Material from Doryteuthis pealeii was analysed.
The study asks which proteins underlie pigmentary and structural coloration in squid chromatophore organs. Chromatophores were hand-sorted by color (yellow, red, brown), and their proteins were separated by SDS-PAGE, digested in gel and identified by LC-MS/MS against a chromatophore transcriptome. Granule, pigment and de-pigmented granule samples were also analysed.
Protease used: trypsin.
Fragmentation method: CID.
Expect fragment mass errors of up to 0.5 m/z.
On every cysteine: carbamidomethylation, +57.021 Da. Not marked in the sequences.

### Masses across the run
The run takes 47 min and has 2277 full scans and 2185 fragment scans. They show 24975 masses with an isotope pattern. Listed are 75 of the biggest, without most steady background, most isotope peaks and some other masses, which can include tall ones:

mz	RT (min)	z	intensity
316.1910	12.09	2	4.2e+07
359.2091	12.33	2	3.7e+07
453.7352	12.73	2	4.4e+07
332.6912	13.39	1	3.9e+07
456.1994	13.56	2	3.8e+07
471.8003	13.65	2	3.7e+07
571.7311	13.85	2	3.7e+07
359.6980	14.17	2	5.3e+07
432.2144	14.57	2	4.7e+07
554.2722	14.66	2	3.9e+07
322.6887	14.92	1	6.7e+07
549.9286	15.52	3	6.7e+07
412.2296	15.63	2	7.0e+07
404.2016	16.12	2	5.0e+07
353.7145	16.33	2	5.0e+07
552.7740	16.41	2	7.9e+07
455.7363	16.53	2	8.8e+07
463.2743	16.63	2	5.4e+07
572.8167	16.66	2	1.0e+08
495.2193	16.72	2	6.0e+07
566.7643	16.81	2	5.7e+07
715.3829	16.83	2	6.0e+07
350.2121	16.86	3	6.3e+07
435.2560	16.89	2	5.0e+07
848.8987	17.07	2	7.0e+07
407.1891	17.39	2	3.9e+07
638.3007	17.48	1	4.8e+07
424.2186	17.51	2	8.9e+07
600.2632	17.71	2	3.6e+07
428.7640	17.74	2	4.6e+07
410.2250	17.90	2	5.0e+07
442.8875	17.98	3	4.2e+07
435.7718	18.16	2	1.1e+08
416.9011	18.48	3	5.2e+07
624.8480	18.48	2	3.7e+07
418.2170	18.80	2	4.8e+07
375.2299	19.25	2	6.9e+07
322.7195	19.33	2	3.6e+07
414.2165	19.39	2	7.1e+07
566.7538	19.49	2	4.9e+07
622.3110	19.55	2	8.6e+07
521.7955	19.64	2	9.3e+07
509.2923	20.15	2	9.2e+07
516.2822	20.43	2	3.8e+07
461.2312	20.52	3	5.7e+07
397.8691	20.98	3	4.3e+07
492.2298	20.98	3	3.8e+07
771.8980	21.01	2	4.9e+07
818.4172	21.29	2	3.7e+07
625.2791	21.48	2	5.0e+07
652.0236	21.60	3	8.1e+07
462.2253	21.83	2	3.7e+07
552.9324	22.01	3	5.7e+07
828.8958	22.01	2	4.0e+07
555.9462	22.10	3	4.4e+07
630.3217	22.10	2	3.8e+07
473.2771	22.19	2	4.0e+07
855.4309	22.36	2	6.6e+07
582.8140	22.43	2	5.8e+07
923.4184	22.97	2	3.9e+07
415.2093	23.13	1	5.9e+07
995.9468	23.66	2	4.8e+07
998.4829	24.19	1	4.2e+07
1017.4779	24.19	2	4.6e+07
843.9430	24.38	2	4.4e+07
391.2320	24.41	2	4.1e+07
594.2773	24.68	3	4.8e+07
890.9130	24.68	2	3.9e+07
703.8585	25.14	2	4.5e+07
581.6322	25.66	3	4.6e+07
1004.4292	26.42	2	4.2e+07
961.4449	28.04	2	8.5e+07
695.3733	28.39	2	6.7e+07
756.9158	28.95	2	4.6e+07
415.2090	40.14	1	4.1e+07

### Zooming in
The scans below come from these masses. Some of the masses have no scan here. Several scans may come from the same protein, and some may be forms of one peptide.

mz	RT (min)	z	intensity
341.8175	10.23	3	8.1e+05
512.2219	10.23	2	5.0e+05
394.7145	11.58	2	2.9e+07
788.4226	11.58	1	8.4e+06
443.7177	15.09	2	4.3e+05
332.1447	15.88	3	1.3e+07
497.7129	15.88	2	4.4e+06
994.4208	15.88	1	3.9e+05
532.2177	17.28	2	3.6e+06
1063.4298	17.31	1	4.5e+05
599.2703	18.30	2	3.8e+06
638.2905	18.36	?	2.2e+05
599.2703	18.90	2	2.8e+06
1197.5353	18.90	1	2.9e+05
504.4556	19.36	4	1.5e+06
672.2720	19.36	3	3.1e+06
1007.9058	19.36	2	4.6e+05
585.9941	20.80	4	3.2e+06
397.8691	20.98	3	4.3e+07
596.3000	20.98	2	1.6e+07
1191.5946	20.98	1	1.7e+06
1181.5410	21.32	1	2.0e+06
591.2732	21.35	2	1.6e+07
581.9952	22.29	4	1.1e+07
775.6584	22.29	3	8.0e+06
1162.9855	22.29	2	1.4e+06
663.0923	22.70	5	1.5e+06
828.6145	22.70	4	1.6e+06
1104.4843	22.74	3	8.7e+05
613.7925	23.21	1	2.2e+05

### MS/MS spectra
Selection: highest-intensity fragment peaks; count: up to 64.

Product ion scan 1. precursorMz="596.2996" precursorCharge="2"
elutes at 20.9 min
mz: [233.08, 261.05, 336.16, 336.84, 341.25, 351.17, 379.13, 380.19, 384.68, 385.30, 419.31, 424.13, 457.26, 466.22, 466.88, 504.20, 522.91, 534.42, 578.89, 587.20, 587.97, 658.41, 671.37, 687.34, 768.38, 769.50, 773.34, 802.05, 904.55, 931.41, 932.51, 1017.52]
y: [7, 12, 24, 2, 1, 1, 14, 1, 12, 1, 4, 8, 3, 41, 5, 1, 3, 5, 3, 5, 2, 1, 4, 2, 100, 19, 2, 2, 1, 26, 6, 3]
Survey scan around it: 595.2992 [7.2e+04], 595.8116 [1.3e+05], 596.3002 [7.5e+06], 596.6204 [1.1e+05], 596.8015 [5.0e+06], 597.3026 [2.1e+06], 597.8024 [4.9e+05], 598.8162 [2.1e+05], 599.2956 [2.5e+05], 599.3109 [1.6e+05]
Explained peaks:
mz,ion
419.31,y3 +MLR
534.42,y4 +D
671.37,y5 +H
336.16,y5^2+
768.38,y6 +P
384.68,y6^2+
931.41,y7 +Y
466.22,y7^2+
522.91,y8^2+ +L
261.05,b2 +FL
424.13,b3 +Y
658.41,b5 +PH
773.34,b6 +D
1017.52,b8 +ML
457.26,y7-H2O^2+
233.08,a2
769.50,y6 isotope
932.51,y7 isotope
Peptide call: FLYPHDMLR
Reliability: very high

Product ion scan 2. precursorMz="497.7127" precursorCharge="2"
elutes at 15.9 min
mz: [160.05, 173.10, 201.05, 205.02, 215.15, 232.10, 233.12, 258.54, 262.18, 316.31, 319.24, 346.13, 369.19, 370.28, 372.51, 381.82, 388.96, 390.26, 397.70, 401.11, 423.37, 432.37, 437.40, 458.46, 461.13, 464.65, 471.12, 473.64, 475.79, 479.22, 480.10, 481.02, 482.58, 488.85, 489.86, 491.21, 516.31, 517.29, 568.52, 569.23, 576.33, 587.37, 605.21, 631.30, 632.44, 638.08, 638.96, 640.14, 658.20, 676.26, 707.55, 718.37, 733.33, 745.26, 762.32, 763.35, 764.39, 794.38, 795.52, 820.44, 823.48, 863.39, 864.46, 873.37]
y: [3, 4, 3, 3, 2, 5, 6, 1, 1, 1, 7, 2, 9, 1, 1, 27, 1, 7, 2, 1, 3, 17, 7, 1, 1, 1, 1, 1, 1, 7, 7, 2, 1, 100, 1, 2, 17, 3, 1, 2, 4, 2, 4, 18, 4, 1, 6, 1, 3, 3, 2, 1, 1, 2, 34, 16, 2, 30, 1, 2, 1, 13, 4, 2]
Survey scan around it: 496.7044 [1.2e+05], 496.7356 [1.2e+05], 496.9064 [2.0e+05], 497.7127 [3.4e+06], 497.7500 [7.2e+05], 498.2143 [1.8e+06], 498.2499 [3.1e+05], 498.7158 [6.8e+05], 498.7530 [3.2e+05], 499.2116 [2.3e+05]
Explained peaks:
mz,ion
232.10,y2 +GR
369.19,y3 +H
516.31,y4 +F
631.30,y5 +D
762.32,y6 +M
381.82,y6^2+
863.39,y7 +T
432.37,y7^2+
233.12,b2 +MT
479.22,b4 +MD
820.44,b7 +FHG
205.02,a2
488.85,parent-H2O^2+
370.28,y3 isotope
517.29,y4 isotope
632.44,y5 isotope
864.46,y7 isotope
Peptide call: MTMDFHGR
Reliability: very high

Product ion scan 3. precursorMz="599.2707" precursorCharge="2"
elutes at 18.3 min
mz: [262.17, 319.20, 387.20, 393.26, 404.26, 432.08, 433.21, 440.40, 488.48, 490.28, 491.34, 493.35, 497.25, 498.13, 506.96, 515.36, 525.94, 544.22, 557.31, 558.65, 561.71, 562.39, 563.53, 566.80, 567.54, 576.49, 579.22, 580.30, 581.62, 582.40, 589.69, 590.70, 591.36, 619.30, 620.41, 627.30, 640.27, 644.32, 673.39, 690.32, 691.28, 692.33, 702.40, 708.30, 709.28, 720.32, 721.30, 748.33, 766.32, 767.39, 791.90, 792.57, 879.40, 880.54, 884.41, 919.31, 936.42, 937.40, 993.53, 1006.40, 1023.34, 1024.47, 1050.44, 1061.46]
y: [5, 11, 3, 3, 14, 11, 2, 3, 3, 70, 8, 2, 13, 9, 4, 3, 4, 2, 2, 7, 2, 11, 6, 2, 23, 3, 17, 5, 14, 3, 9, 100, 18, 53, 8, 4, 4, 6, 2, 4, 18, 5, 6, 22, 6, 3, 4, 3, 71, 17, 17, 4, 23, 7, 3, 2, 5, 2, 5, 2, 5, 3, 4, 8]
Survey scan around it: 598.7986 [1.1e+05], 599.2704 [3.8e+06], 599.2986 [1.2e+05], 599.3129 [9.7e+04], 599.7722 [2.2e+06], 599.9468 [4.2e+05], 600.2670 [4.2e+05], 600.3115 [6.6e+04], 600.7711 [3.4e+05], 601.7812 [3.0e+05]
Explained peaks:
mz,ion
262.17,y2 +SR
393.26,y3 +M
490.28,y4 +P
619.30,y5 +E
766.32,y6 +M(+15.99)
879.40,y7 +L
993.53,y8 +N
497.25,y8^2+
1050.44,y9 +G
319.20,b3 +FGN
432.08,b4 +L
579.22,b5 +M(+15.99)
708.30,b6 +E
936.42,b8 +PM
1023.34,b9 +S
748.33,y6-H2O
690.32,b6-H2O
691.28,b6-NH3
919.31,b8-NH3
1006.40,b9-NH3
404.26,a4
590.70,parent-H2O^2+
433.21,b4 isotope
491.34,y4 isotope
580.30,b5 isotope
620.41,y5 isotope
692.33,b6-NH3 isotope
709.28,b6 isotope
767.39,y6 isotope
880.54,y7 isotope
937.40,b8 isotope
1024.47,b9 isotope
Peptide call: FGNLM(+15.99)EPMSR
Reliability: very high

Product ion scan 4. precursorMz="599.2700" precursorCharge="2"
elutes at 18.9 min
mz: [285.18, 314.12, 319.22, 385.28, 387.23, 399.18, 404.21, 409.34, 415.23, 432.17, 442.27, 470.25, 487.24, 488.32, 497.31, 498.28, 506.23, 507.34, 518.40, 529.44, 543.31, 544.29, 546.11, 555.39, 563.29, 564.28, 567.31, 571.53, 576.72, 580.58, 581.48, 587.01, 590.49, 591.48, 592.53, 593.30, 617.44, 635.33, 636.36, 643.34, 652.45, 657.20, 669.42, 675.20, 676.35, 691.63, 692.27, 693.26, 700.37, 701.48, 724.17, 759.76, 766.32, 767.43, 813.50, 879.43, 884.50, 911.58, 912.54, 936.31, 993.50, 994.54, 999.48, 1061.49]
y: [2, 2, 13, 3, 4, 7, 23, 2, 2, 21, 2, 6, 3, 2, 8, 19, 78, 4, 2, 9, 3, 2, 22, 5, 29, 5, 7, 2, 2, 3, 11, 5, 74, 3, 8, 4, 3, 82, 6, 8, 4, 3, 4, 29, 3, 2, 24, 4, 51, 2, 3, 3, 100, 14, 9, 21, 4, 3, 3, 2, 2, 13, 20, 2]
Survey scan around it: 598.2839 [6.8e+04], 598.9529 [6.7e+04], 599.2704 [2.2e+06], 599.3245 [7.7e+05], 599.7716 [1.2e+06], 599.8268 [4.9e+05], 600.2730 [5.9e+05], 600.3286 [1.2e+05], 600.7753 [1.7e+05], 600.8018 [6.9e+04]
The same precursor as scan 3. A modification may sit on another residue here, which would move the fragments between the two sites. The peaks in common include scan 3's b3, b4, b8, y6, y7, y8 and y8^2+.
Explained peaks:
mz,ion
409.34,y3 +M(+15.99)SR
506.23,y4 +P
635.33,y5 +E
766.32,y6 +M
879.43,y7 +L
993.50,y8 +N
497.31,y8^2+
319.22,b3 +FGN
432.17,b4 +L
563.29,b5 +M
692.27,b6 +E
936.31,b8 +PM(+15.99)
415.23,b4-NH3
675.20,b6-NH3
404.21,a4
590.49,parent-H2O^2+
507.34,y4 isotope
564.28,b5 isotope
636.36,y5 isotope
676.35,b6-NH3 isotope
693.26,b6 isotope
767.43,y6 isotope
Peptide call: FGNLMEPM(+15.99)SR
Reliability: very high

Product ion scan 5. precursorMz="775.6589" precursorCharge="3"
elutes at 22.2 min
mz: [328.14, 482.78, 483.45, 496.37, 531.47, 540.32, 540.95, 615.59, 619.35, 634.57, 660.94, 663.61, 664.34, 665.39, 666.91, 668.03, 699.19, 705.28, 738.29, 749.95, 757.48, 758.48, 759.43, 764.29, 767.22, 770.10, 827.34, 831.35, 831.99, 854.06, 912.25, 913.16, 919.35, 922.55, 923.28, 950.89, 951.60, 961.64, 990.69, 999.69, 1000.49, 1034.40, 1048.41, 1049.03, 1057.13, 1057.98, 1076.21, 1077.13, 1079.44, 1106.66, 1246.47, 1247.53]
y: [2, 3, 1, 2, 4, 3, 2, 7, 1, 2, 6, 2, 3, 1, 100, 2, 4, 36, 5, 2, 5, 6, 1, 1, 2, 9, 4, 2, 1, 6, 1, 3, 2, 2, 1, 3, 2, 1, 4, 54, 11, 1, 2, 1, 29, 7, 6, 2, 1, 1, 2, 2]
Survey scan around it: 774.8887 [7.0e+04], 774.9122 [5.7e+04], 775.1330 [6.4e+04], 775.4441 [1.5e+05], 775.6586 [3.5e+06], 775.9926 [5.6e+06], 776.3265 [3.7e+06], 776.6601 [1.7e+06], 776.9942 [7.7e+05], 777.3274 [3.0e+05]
Explained peaks:
mz,ion
664.34,y5
827.34,y6 +Y
482.78,y7^2+ +H
540.32,y8^2+ +D
854.06,y13^2+
922.55,y14^2+ +H
950.89,y15^2+ +G
999.69,y16^2+ +P
666.91,y16^3+
1057.13,y17^2+ +D
705.28,y17^3+
738.29,y18^3+ +V
328.14,b3 +IVD
1076.21,b18^2+
770.10,parent-H2O^3+
665.39,y5 isotope
Peptide call: IVDPGHYFAMDDHYMENDR
Reliability: very high

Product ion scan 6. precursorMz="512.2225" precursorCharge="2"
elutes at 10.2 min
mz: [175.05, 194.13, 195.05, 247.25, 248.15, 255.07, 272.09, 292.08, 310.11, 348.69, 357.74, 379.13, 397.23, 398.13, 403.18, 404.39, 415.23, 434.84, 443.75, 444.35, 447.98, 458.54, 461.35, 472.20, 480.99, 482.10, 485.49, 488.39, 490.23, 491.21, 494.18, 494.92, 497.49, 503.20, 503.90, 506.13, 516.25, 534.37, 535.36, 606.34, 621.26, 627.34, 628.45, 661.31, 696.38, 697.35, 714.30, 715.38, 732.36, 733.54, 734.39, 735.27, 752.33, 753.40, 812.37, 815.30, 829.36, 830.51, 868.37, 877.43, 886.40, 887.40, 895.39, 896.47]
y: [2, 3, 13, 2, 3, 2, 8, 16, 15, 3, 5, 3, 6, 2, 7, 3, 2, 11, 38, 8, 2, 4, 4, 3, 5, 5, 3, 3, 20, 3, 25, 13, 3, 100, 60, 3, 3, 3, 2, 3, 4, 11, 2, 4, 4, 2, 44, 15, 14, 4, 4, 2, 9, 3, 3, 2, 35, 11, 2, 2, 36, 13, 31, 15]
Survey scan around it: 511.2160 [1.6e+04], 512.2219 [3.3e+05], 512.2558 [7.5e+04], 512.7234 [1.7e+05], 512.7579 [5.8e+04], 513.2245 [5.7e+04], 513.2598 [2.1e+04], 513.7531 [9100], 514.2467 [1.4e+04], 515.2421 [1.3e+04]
Explained peaks:
mz,ion
175.05,y1 +R
272.09,y2 +P
403.18,y3 +M
490.23,y4 +S
627.34,y5 +H
714.30,y6 +S
357.74,y6^2+
829.36,y7 +D
886.40,y8 +G
443.75,y8^2+
195.05,b2 +HG
310.11,b3 +D
397.23,b4 +S
621.26,b6 +HS
752.33,b7 +M
472.20,y4-H2O
696.38,y6-H2O
812.37,y7-NH3
868.37,y8-H2O
434.84,y8-H2O^2+
292.08,b3-H2O
379.13,b4-H2O
516.25,b5-H2O
503.20,parent-H2O^2+
398.13,b4 isotope
491.21,y4 isotope
628.45,y5 isotope
715.38,y6 isotope
753.40,b7 isotope
830.51,y7 isotope
887.40,y8 isotope
Peptide call: HGDSHSMPR
Reliability: very high

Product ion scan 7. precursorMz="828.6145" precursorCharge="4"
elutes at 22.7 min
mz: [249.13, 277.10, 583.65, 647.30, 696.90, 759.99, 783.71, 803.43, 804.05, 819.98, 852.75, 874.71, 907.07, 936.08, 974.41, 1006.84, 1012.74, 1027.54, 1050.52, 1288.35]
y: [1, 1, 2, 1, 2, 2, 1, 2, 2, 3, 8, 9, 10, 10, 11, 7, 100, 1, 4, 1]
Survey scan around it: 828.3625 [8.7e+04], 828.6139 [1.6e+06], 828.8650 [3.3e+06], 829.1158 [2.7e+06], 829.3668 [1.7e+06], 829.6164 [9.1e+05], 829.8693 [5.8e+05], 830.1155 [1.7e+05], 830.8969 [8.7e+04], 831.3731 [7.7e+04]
Explained peaks:
mz,ion
874.71,y15^2+
803.43,y20^3+
852.75,y21^3+ +F
907.07,y22^3+ +Y
974.41,y24^3+ +DS
1012.74,y25^3+ +D
1050.52,y26^3+ +L
277.10,b2 +YL
936.08,y23^3+ or b23-H2O^3+
Peptide call: YLDDSYFMNYHDPPVIVHSHYNDQEGR
Reliability: high

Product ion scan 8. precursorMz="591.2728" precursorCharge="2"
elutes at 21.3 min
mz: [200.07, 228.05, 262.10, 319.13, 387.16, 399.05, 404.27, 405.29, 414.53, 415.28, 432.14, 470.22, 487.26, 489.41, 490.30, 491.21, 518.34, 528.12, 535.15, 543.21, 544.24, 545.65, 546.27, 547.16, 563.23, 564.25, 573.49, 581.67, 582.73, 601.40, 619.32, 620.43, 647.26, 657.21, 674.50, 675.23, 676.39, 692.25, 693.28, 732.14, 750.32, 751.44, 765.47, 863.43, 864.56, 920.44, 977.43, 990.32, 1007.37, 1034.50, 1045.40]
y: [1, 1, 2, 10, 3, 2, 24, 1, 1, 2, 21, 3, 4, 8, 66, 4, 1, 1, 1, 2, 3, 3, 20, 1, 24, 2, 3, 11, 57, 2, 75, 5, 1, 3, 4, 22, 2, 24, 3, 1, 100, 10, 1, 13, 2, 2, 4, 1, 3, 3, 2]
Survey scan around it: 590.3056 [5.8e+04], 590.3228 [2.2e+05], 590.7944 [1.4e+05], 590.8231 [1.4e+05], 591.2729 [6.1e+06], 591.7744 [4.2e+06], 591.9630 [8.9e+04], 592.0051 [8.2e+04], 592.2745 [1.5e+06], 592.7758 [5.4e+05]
Relative to scan 4, the neutral mass is about 15.99 Da lighter. Recurring here: that scan's b3, b4, b5 and b6. Shifted by that mass: that scan's b8 to 920.44, y4 to 490.30, y5 to 619.32, y6 to 750.32, y7 to 863.43.
Explained peaks:
mz,ion
262.10,y2 +SR
490.30,y4 +PM
619.32,y5 +E
750.32,y6 +M
863.43,y7 +L
977.43,y8 +N
489.41,y8^2+
1034.50,y9 +G
319.13,b3 +FGN
432.14,b4 +L
563.23,b5 +M
692.25,b6 +E
920.44,b8 +PM
1007.37,b9 +S
601.40,y5-H2O
546.27,b5-NH3
675.23,b6-NH3
404.27,a4
582.73,parent-H2O^2+
491.21,y4 isotope
547.16,b5-NH3 isotope
564.25,b5 isotope
620.43,y5 isotope
676.39,b6-NH3 isotope
693.28,b6 isotope
751.44,y6 isotope
864.56,y7 isotope
Peptide call: FGNLMEPMSR
Reliability: very high

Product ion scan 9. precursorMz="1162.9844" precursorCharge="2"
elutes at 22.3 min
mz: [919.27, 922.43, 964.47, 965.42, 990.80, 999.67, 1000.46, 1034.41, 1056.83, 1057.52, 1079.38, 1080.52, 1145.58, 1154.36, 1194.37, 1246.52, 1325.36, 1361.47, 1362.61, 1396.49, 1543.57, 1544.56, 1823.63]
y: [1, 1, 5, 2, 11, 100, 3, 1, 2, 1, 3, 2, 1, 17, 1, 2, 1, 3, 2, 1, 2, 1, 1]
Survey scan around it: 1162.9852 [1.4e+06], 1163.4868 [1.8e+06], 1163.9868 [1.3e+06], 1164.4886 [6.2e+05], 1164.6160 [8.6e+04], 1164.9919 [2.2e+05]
Explained peaks:
mz,ion
964.47,y7
1079.38,y8 +D
999.67,y16^2+
1000.46,b9
1246.52,b11 +MD
1361.47,b12 +D
990.80,y16-H2O^2+ or y16-NH3^2+
965.42,y7 isotope
1080.52,y8 isotope
1362.61,b12 isotope
Peptide call: IVDPGHYFAMDDHYMENDR
Reliability: very high

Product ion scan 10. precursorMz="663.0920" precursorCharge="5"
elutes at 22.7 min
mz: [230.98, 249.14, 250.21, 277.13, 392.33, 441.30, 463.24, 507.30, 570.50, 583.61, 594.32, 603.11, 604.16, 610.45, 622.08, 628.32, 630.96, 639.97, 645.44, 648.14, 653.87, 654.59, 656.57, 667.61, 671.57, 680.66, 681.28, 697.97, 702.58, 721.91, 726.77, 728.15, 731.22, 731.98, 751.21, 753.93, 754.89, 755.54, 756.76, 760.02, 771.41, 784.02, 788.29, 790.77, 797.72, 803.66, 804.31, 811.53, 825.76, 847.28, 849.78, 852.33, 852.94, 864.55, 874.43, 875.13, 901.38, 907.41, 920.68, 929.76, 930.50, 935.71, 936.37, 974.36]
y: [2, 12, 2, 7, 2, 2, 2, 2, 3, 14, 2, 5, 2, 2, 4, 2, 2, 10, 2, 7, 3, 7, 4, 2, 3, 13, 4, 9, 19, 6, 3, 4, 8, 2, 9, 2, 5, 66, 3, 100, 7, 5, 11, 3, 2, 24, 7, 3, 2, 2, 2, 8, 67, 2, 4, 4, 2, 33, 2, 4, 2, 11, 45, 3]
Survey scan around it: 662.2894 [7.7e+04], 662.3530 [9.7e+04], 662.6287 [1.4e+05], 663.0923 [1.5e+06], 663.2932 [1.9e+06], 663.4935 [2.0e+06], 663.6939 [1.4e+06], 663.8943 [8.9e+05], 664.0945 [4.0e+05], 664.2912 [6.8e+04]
The same neutral mass as scan 7, in a different charge state and at about the same time. Recurring here: that scan's b2, y15^2+ and y20^3+.
Explained peaks:
mz,ion
874.43,y15^2+
583.61,y15^3+
760.02,y19^3+
803.66,y20^3+ +M
277.13,b2 +YL
507.30,b4 +DD
594.32,b5 +S
249.14,a2
935.71,y23^3+ or b23-H2O^3+
Peptide call: YLDDSYFMNYHDPPVIVHSHYNDQEGR
Reliability: very high

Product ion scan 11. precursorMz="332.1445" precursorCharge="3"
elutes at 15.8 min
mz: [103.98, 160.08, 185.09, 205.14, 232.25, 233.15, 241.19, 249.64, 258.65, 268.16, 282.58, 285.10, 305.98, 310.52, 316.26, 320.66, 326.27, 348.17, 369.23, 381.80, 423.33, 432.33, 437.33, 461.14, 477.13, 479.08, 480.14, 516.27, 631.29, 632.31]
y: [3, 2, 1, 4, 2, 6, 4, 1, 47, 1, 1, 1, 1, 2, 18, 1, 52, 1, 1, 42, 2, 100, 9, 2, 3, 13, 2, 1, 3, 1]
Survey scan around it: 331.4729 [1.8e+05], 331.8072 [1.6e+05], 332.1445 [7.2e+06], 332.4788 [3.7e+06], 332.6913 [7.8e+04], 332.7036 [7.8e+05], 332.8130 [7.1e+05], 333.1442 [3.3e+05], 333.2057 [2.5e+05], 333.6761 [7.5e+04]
Same neutral mass as scan 2, at another charge and at about the same time. The peaks in common include that scan's b2, b4, y2, y5, y6^2+ and y7^2+.
Explained peaks:
mz,ion
232.25,y2 +GR
258.65,y4^2+ +FH
631.29,y5 +D
316.26,y5^2+
381.80,y6^2+ +M
432.33,y7^2+ +T
233.15,b2 +MT
479.08,b4 +MD
205.14,a2
326.27,parent-H2O^3+
480.14,b4 isotope
632.31,y5 isotope
Peptide call: MTMDFHGR
Reliability: very high

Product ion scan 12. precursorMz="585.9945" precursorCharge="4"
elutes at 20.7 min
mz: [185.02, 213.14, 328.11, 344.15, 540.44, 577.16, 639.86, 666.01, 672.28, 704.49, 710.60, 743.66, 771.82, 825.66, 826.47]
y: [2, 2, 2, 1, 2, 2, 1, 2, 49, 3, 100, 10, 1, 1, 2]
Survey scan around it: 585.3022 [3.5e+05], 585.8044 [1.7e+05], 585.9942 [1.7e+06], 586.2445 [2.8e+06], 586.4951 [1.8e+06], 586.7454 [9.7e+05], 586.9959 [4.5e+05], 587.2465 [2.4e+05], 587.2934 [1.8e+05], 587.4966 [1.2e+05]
Explained peaks:
mz,ion
672.28,y16^3+
710.60,y17^3+ +D
743.66,y18^3+ +V
213.14,b2 +IV
704.49,y17-H2O^3+
Peptide call: IVDPGHYFAM(+15.99)DDHYMENDR
Reliability: low
Next best: IVDPGHYFAMDDHYM(+15.99)ENDR [very low]; IVDP(+15.99)GHYFAMDDHYMENDR [very low]

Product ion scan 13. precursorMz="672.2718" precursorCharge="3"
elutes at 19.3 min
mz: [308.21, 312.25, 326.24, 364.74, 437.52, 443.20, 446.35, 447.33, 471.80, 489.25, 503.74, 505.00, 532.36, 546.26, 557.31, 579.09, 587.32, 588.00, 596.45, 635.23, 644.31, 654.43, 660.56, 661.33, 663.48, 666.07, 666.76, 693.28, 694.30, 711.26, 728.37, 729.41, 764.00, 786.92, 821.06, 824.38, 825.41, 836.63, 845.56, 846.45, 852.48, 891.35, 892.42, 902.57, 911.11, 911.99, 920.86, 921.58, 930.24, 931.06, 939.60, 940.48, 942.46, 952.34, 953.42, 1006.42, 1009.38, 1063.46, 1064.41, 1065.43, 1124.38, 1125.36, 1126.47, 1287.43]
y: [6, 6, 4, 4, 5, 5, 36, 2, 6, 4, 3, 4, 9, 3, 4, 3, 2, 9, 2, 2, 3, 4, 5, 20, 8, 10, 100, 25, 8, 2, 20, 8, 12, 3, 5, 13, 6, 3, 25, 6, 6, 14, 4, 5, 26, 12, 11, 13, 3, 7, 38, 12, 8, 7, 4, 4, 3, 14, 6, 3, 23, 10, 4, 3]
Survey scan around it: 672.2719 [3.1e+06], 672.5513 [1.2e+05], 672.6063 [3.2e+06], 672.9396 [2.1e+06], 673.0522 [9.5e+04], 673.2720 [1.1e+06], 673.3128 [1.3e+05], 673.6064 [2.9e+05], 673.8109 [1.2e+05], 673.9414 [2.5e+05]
Explained peaks:
mz,ion
312.25,y2 +HR
443.20,y3 +M
557.31,y4 +N
728.37,y6 +GN
364.74,y6^2+
891.35,y7 +Y
446.35,y7^2+
1006.42,y8 +D
503.74,y8^2+
1063.46,y9 +G
532.36,y9^2+
596.45,y10^2+ +Q
764.00,y13^2+ +GFM
845.56,y14^2+ +Y
911.11,y15^2+ +M
939.60,y16^2+ +G
326.24,b3 +HGM
489.25,b4 +Y
546.26,b5 +G
693.28,b6 +F
824.38,b7 +M
952.34,b8 +Q
1009.38,b9 +G
1124.38,b10 +D
1287.43,b11 +Y
644.31,b11^2+
786.92,b14^2+ +GNN
852.48,b15^2+ +M
920.86,b16^2+ +H
711.26,y6-NH3
308.21,b3-H2O
694.30,b6 isotope
729.41,y6 isotope
825.41,b7 isotope
892.42,y7 isotope
953.42,b8 isotope
1064.41,y9 isotope
1125.36,b10 isotope
Peptide call: HGMYGFMQGDYGNNMHR
Reliability: very high

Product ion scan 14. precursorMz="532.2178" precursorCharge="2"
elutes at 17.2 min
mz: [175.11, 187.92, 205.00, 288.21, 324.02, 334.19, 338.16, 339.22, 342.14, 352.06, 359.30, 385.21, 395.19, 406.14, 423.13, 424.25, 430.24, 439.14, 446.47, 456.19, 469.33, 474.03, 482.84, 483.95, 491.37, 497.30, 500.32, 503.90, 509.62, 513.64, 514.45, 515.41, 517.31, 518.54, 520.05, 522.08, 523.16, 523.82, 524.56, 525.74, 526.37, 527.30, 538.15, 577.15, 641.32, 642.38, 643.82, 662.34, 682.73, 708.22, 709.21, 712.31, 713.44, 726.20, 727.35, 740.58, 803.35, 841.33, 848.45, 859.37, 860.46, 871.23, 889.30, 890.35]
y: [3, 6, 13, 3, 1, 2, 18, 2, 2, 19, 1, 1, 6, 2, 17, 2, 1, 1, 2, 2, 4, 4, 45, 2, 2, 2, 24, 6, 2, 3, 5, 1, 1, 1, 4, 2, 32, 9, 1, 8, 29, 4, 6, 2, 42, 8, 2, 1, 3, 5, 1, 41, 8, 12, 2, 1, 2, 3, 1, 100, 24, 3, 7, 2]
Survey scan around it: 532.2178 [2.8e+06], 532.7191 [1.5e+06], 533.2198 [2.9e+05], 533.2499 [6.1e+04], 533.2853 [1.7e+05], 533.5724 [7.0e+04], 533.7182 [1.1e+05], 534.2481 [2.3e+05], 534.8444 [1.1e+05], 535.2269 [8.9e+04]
Explained peaks:
mz,ion
175.11,y1 +R
338.16,y2 +Y
469.33,y3 +M
526.37,y4 +G
641.32,y5 +D
712.31,y6 +A
859.37,y7 +F
503.90,y8^2+ +M(+15.99)
205.00,b2 +GM(+15.99)
352.06,b3 +F
423.13,b4 +A
538.15,b5 +D
726.20,b7 +GM
889.30,b8 +Y
841.33,y7-H2O
334.19,b3-H2O
577.15,b6-H2O
708.22,b7-H2O
871.23,b8-H2O
395.19,a4
523.16,parent-H2O^2+
424.25,b4 isotope
527.30,y4 isotope
642.38,y5 isotope
709.21,b7-H2O isotope
713.44,y6 isotope
727.35,b7 isotope
860.46,y7 isotope
890.35,b8 isotope
Peptide call: GM(+15.99)FADGMYR
Reliability: very high

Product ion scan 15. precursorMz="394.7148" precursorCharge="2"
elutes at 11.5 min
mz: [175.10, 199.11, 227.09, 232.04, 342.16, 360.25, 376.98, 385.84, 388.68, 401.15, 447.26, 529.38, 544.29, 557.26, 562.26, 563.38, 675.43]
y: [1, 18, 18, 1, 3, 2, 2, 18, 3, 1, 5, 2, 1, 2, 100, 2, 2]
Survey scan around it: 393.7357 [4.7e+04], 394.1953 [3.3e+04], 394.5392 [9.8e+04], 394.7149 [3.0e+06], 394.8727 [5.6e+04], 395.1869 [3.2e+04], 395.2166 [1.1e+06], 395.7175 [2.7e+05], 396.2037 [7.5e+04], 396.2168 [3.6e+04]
Explained peaks:
mz,ion
175.10,y1 +R
447.26,y4 +SQG
562.26,y5 +D
227.09,b2 +LI
557.26,b5 +DSQ
199.11,a2
529.38,a5
385.84,parent-H2O^2+
563.38,y5 isotope
Peptide call: LIDSQGR
Reliability: very high

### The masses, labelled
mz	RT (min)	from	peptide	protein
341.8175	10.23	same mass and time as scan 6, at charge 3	HGDSHSMPR	Reflectin-like protein B1 (D3UA45)
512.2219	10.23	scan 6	HGDSHSMPR	Reflectin-like protein B1 (D3UA45)
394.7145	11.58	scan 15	LIDSQGR	Reflectin-like protein B1 (D3UA45)
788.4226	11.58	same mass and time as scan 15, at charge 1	LIDSQGR	Reflectin-like protein B1 (D3UA45)
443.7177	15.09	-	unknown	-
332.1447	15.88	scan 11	MTMDFHGR	Reflectin-like protein B1 (D3UA45)
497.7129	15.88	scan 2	MTMDFHGR	Reflectin-like protein B1 (D3UA45)
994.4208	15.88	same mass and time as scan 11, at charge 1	MTMDFHGR	Reflectin-like protein B1 (D3UA45)
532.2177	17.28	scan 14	GM(+15.99)FADGMYR	Reflectin-like protein B1 (D3UA45)
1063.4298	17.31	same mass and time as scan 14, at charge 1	GM(+15.99)FADGMYR	Reflectin-like protein B1 (D3UA45)
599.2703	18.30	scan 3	FGNLM(+15.99)EPMSR	Reflectin-like protein B1 (D3UA45)
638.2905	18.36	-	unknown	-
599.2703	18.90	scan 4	FGNLMEPM(+15.99)SR	Reflectin-like protein B1 (D3UA45)
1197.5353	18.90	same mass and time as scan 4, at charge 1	FGNLMEPM(+15.99)SR	Reflectin-like protein B1 (D3UA45)
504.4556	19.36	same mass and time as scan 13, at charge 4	HGMYGFMQGDYGNNMHR	Reflectin-like protein B1 (D3UA45)
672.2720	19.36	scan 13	HGMYGFMQGDYGNNMHR	Reflectin-like protein B1 (D3UA45)
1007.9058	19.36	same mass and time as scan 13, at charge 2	HGMYGFMQGDYGNNMHR	Reflectin-like protein B1 (D3UA45)
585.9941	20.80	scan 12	IVDPGHYFAM(+15.99)DDHYMENDR (site uncertain)	Reflectin-like protein B1 (D3UA45)
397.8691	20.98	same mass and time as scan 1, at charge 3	FLYPHDMLR	Reflectin-like protein B1 (D3UA45)
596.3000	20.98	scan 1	FLYPHDMLR	Reflectin-like protein B1 (D3UA45)
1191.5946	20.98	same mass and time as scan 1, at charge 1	FLYPHDMLR	Reflectin-like protein B1 (D3UA45)
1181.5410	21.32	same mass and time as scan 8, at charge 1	FGNLMEPMSR	Reflectin-like protein B1 (D3UA45)
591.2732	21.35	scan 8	FGNLMEPMSR	Reflectin-like protein B1 (D3UA45)
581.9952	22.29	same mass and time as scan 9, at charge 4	IVDPGHYFAMDDHYMENDR	Reflectin-like protein B1 (D3UA45)
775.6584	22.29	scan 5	IVDPGHYFAMDDHYMENDR	Reflectin-like protein B1 (D3UA45)
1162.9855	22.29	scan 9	IVDPGHYFAMDDHYMENDR	Reflectin-like protein B1 (D3UA45)
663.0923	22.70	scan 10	YLDDSYFMNYHDPPVIVHSHYNDQEGR	Reflectin-like protein B1 (D3UA45)
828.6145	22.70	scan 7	YLDDSYFMNYHDPPVIVHSHYNDQEGR	Reflectin-like protein B1 (D3UA45)
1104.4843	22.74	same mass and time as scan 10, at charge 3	YLDDSYFMNYHDPPVIVHSHYNDQEGR	Reflectin-like protein B1 (D3UA45)
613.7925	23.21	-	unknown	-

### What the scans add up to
- Scans 1, 2, 3, 4, 5, 6, 7, 8, 9, 10, 11, 12, 13, 14 and 15: 9 peptides of Reflectin-like protein B1 (D3UA45, Doryteuthis pealeii). These scans cover residues 53-105, 108-133, 163-189 and 207-215 of its 260 residues.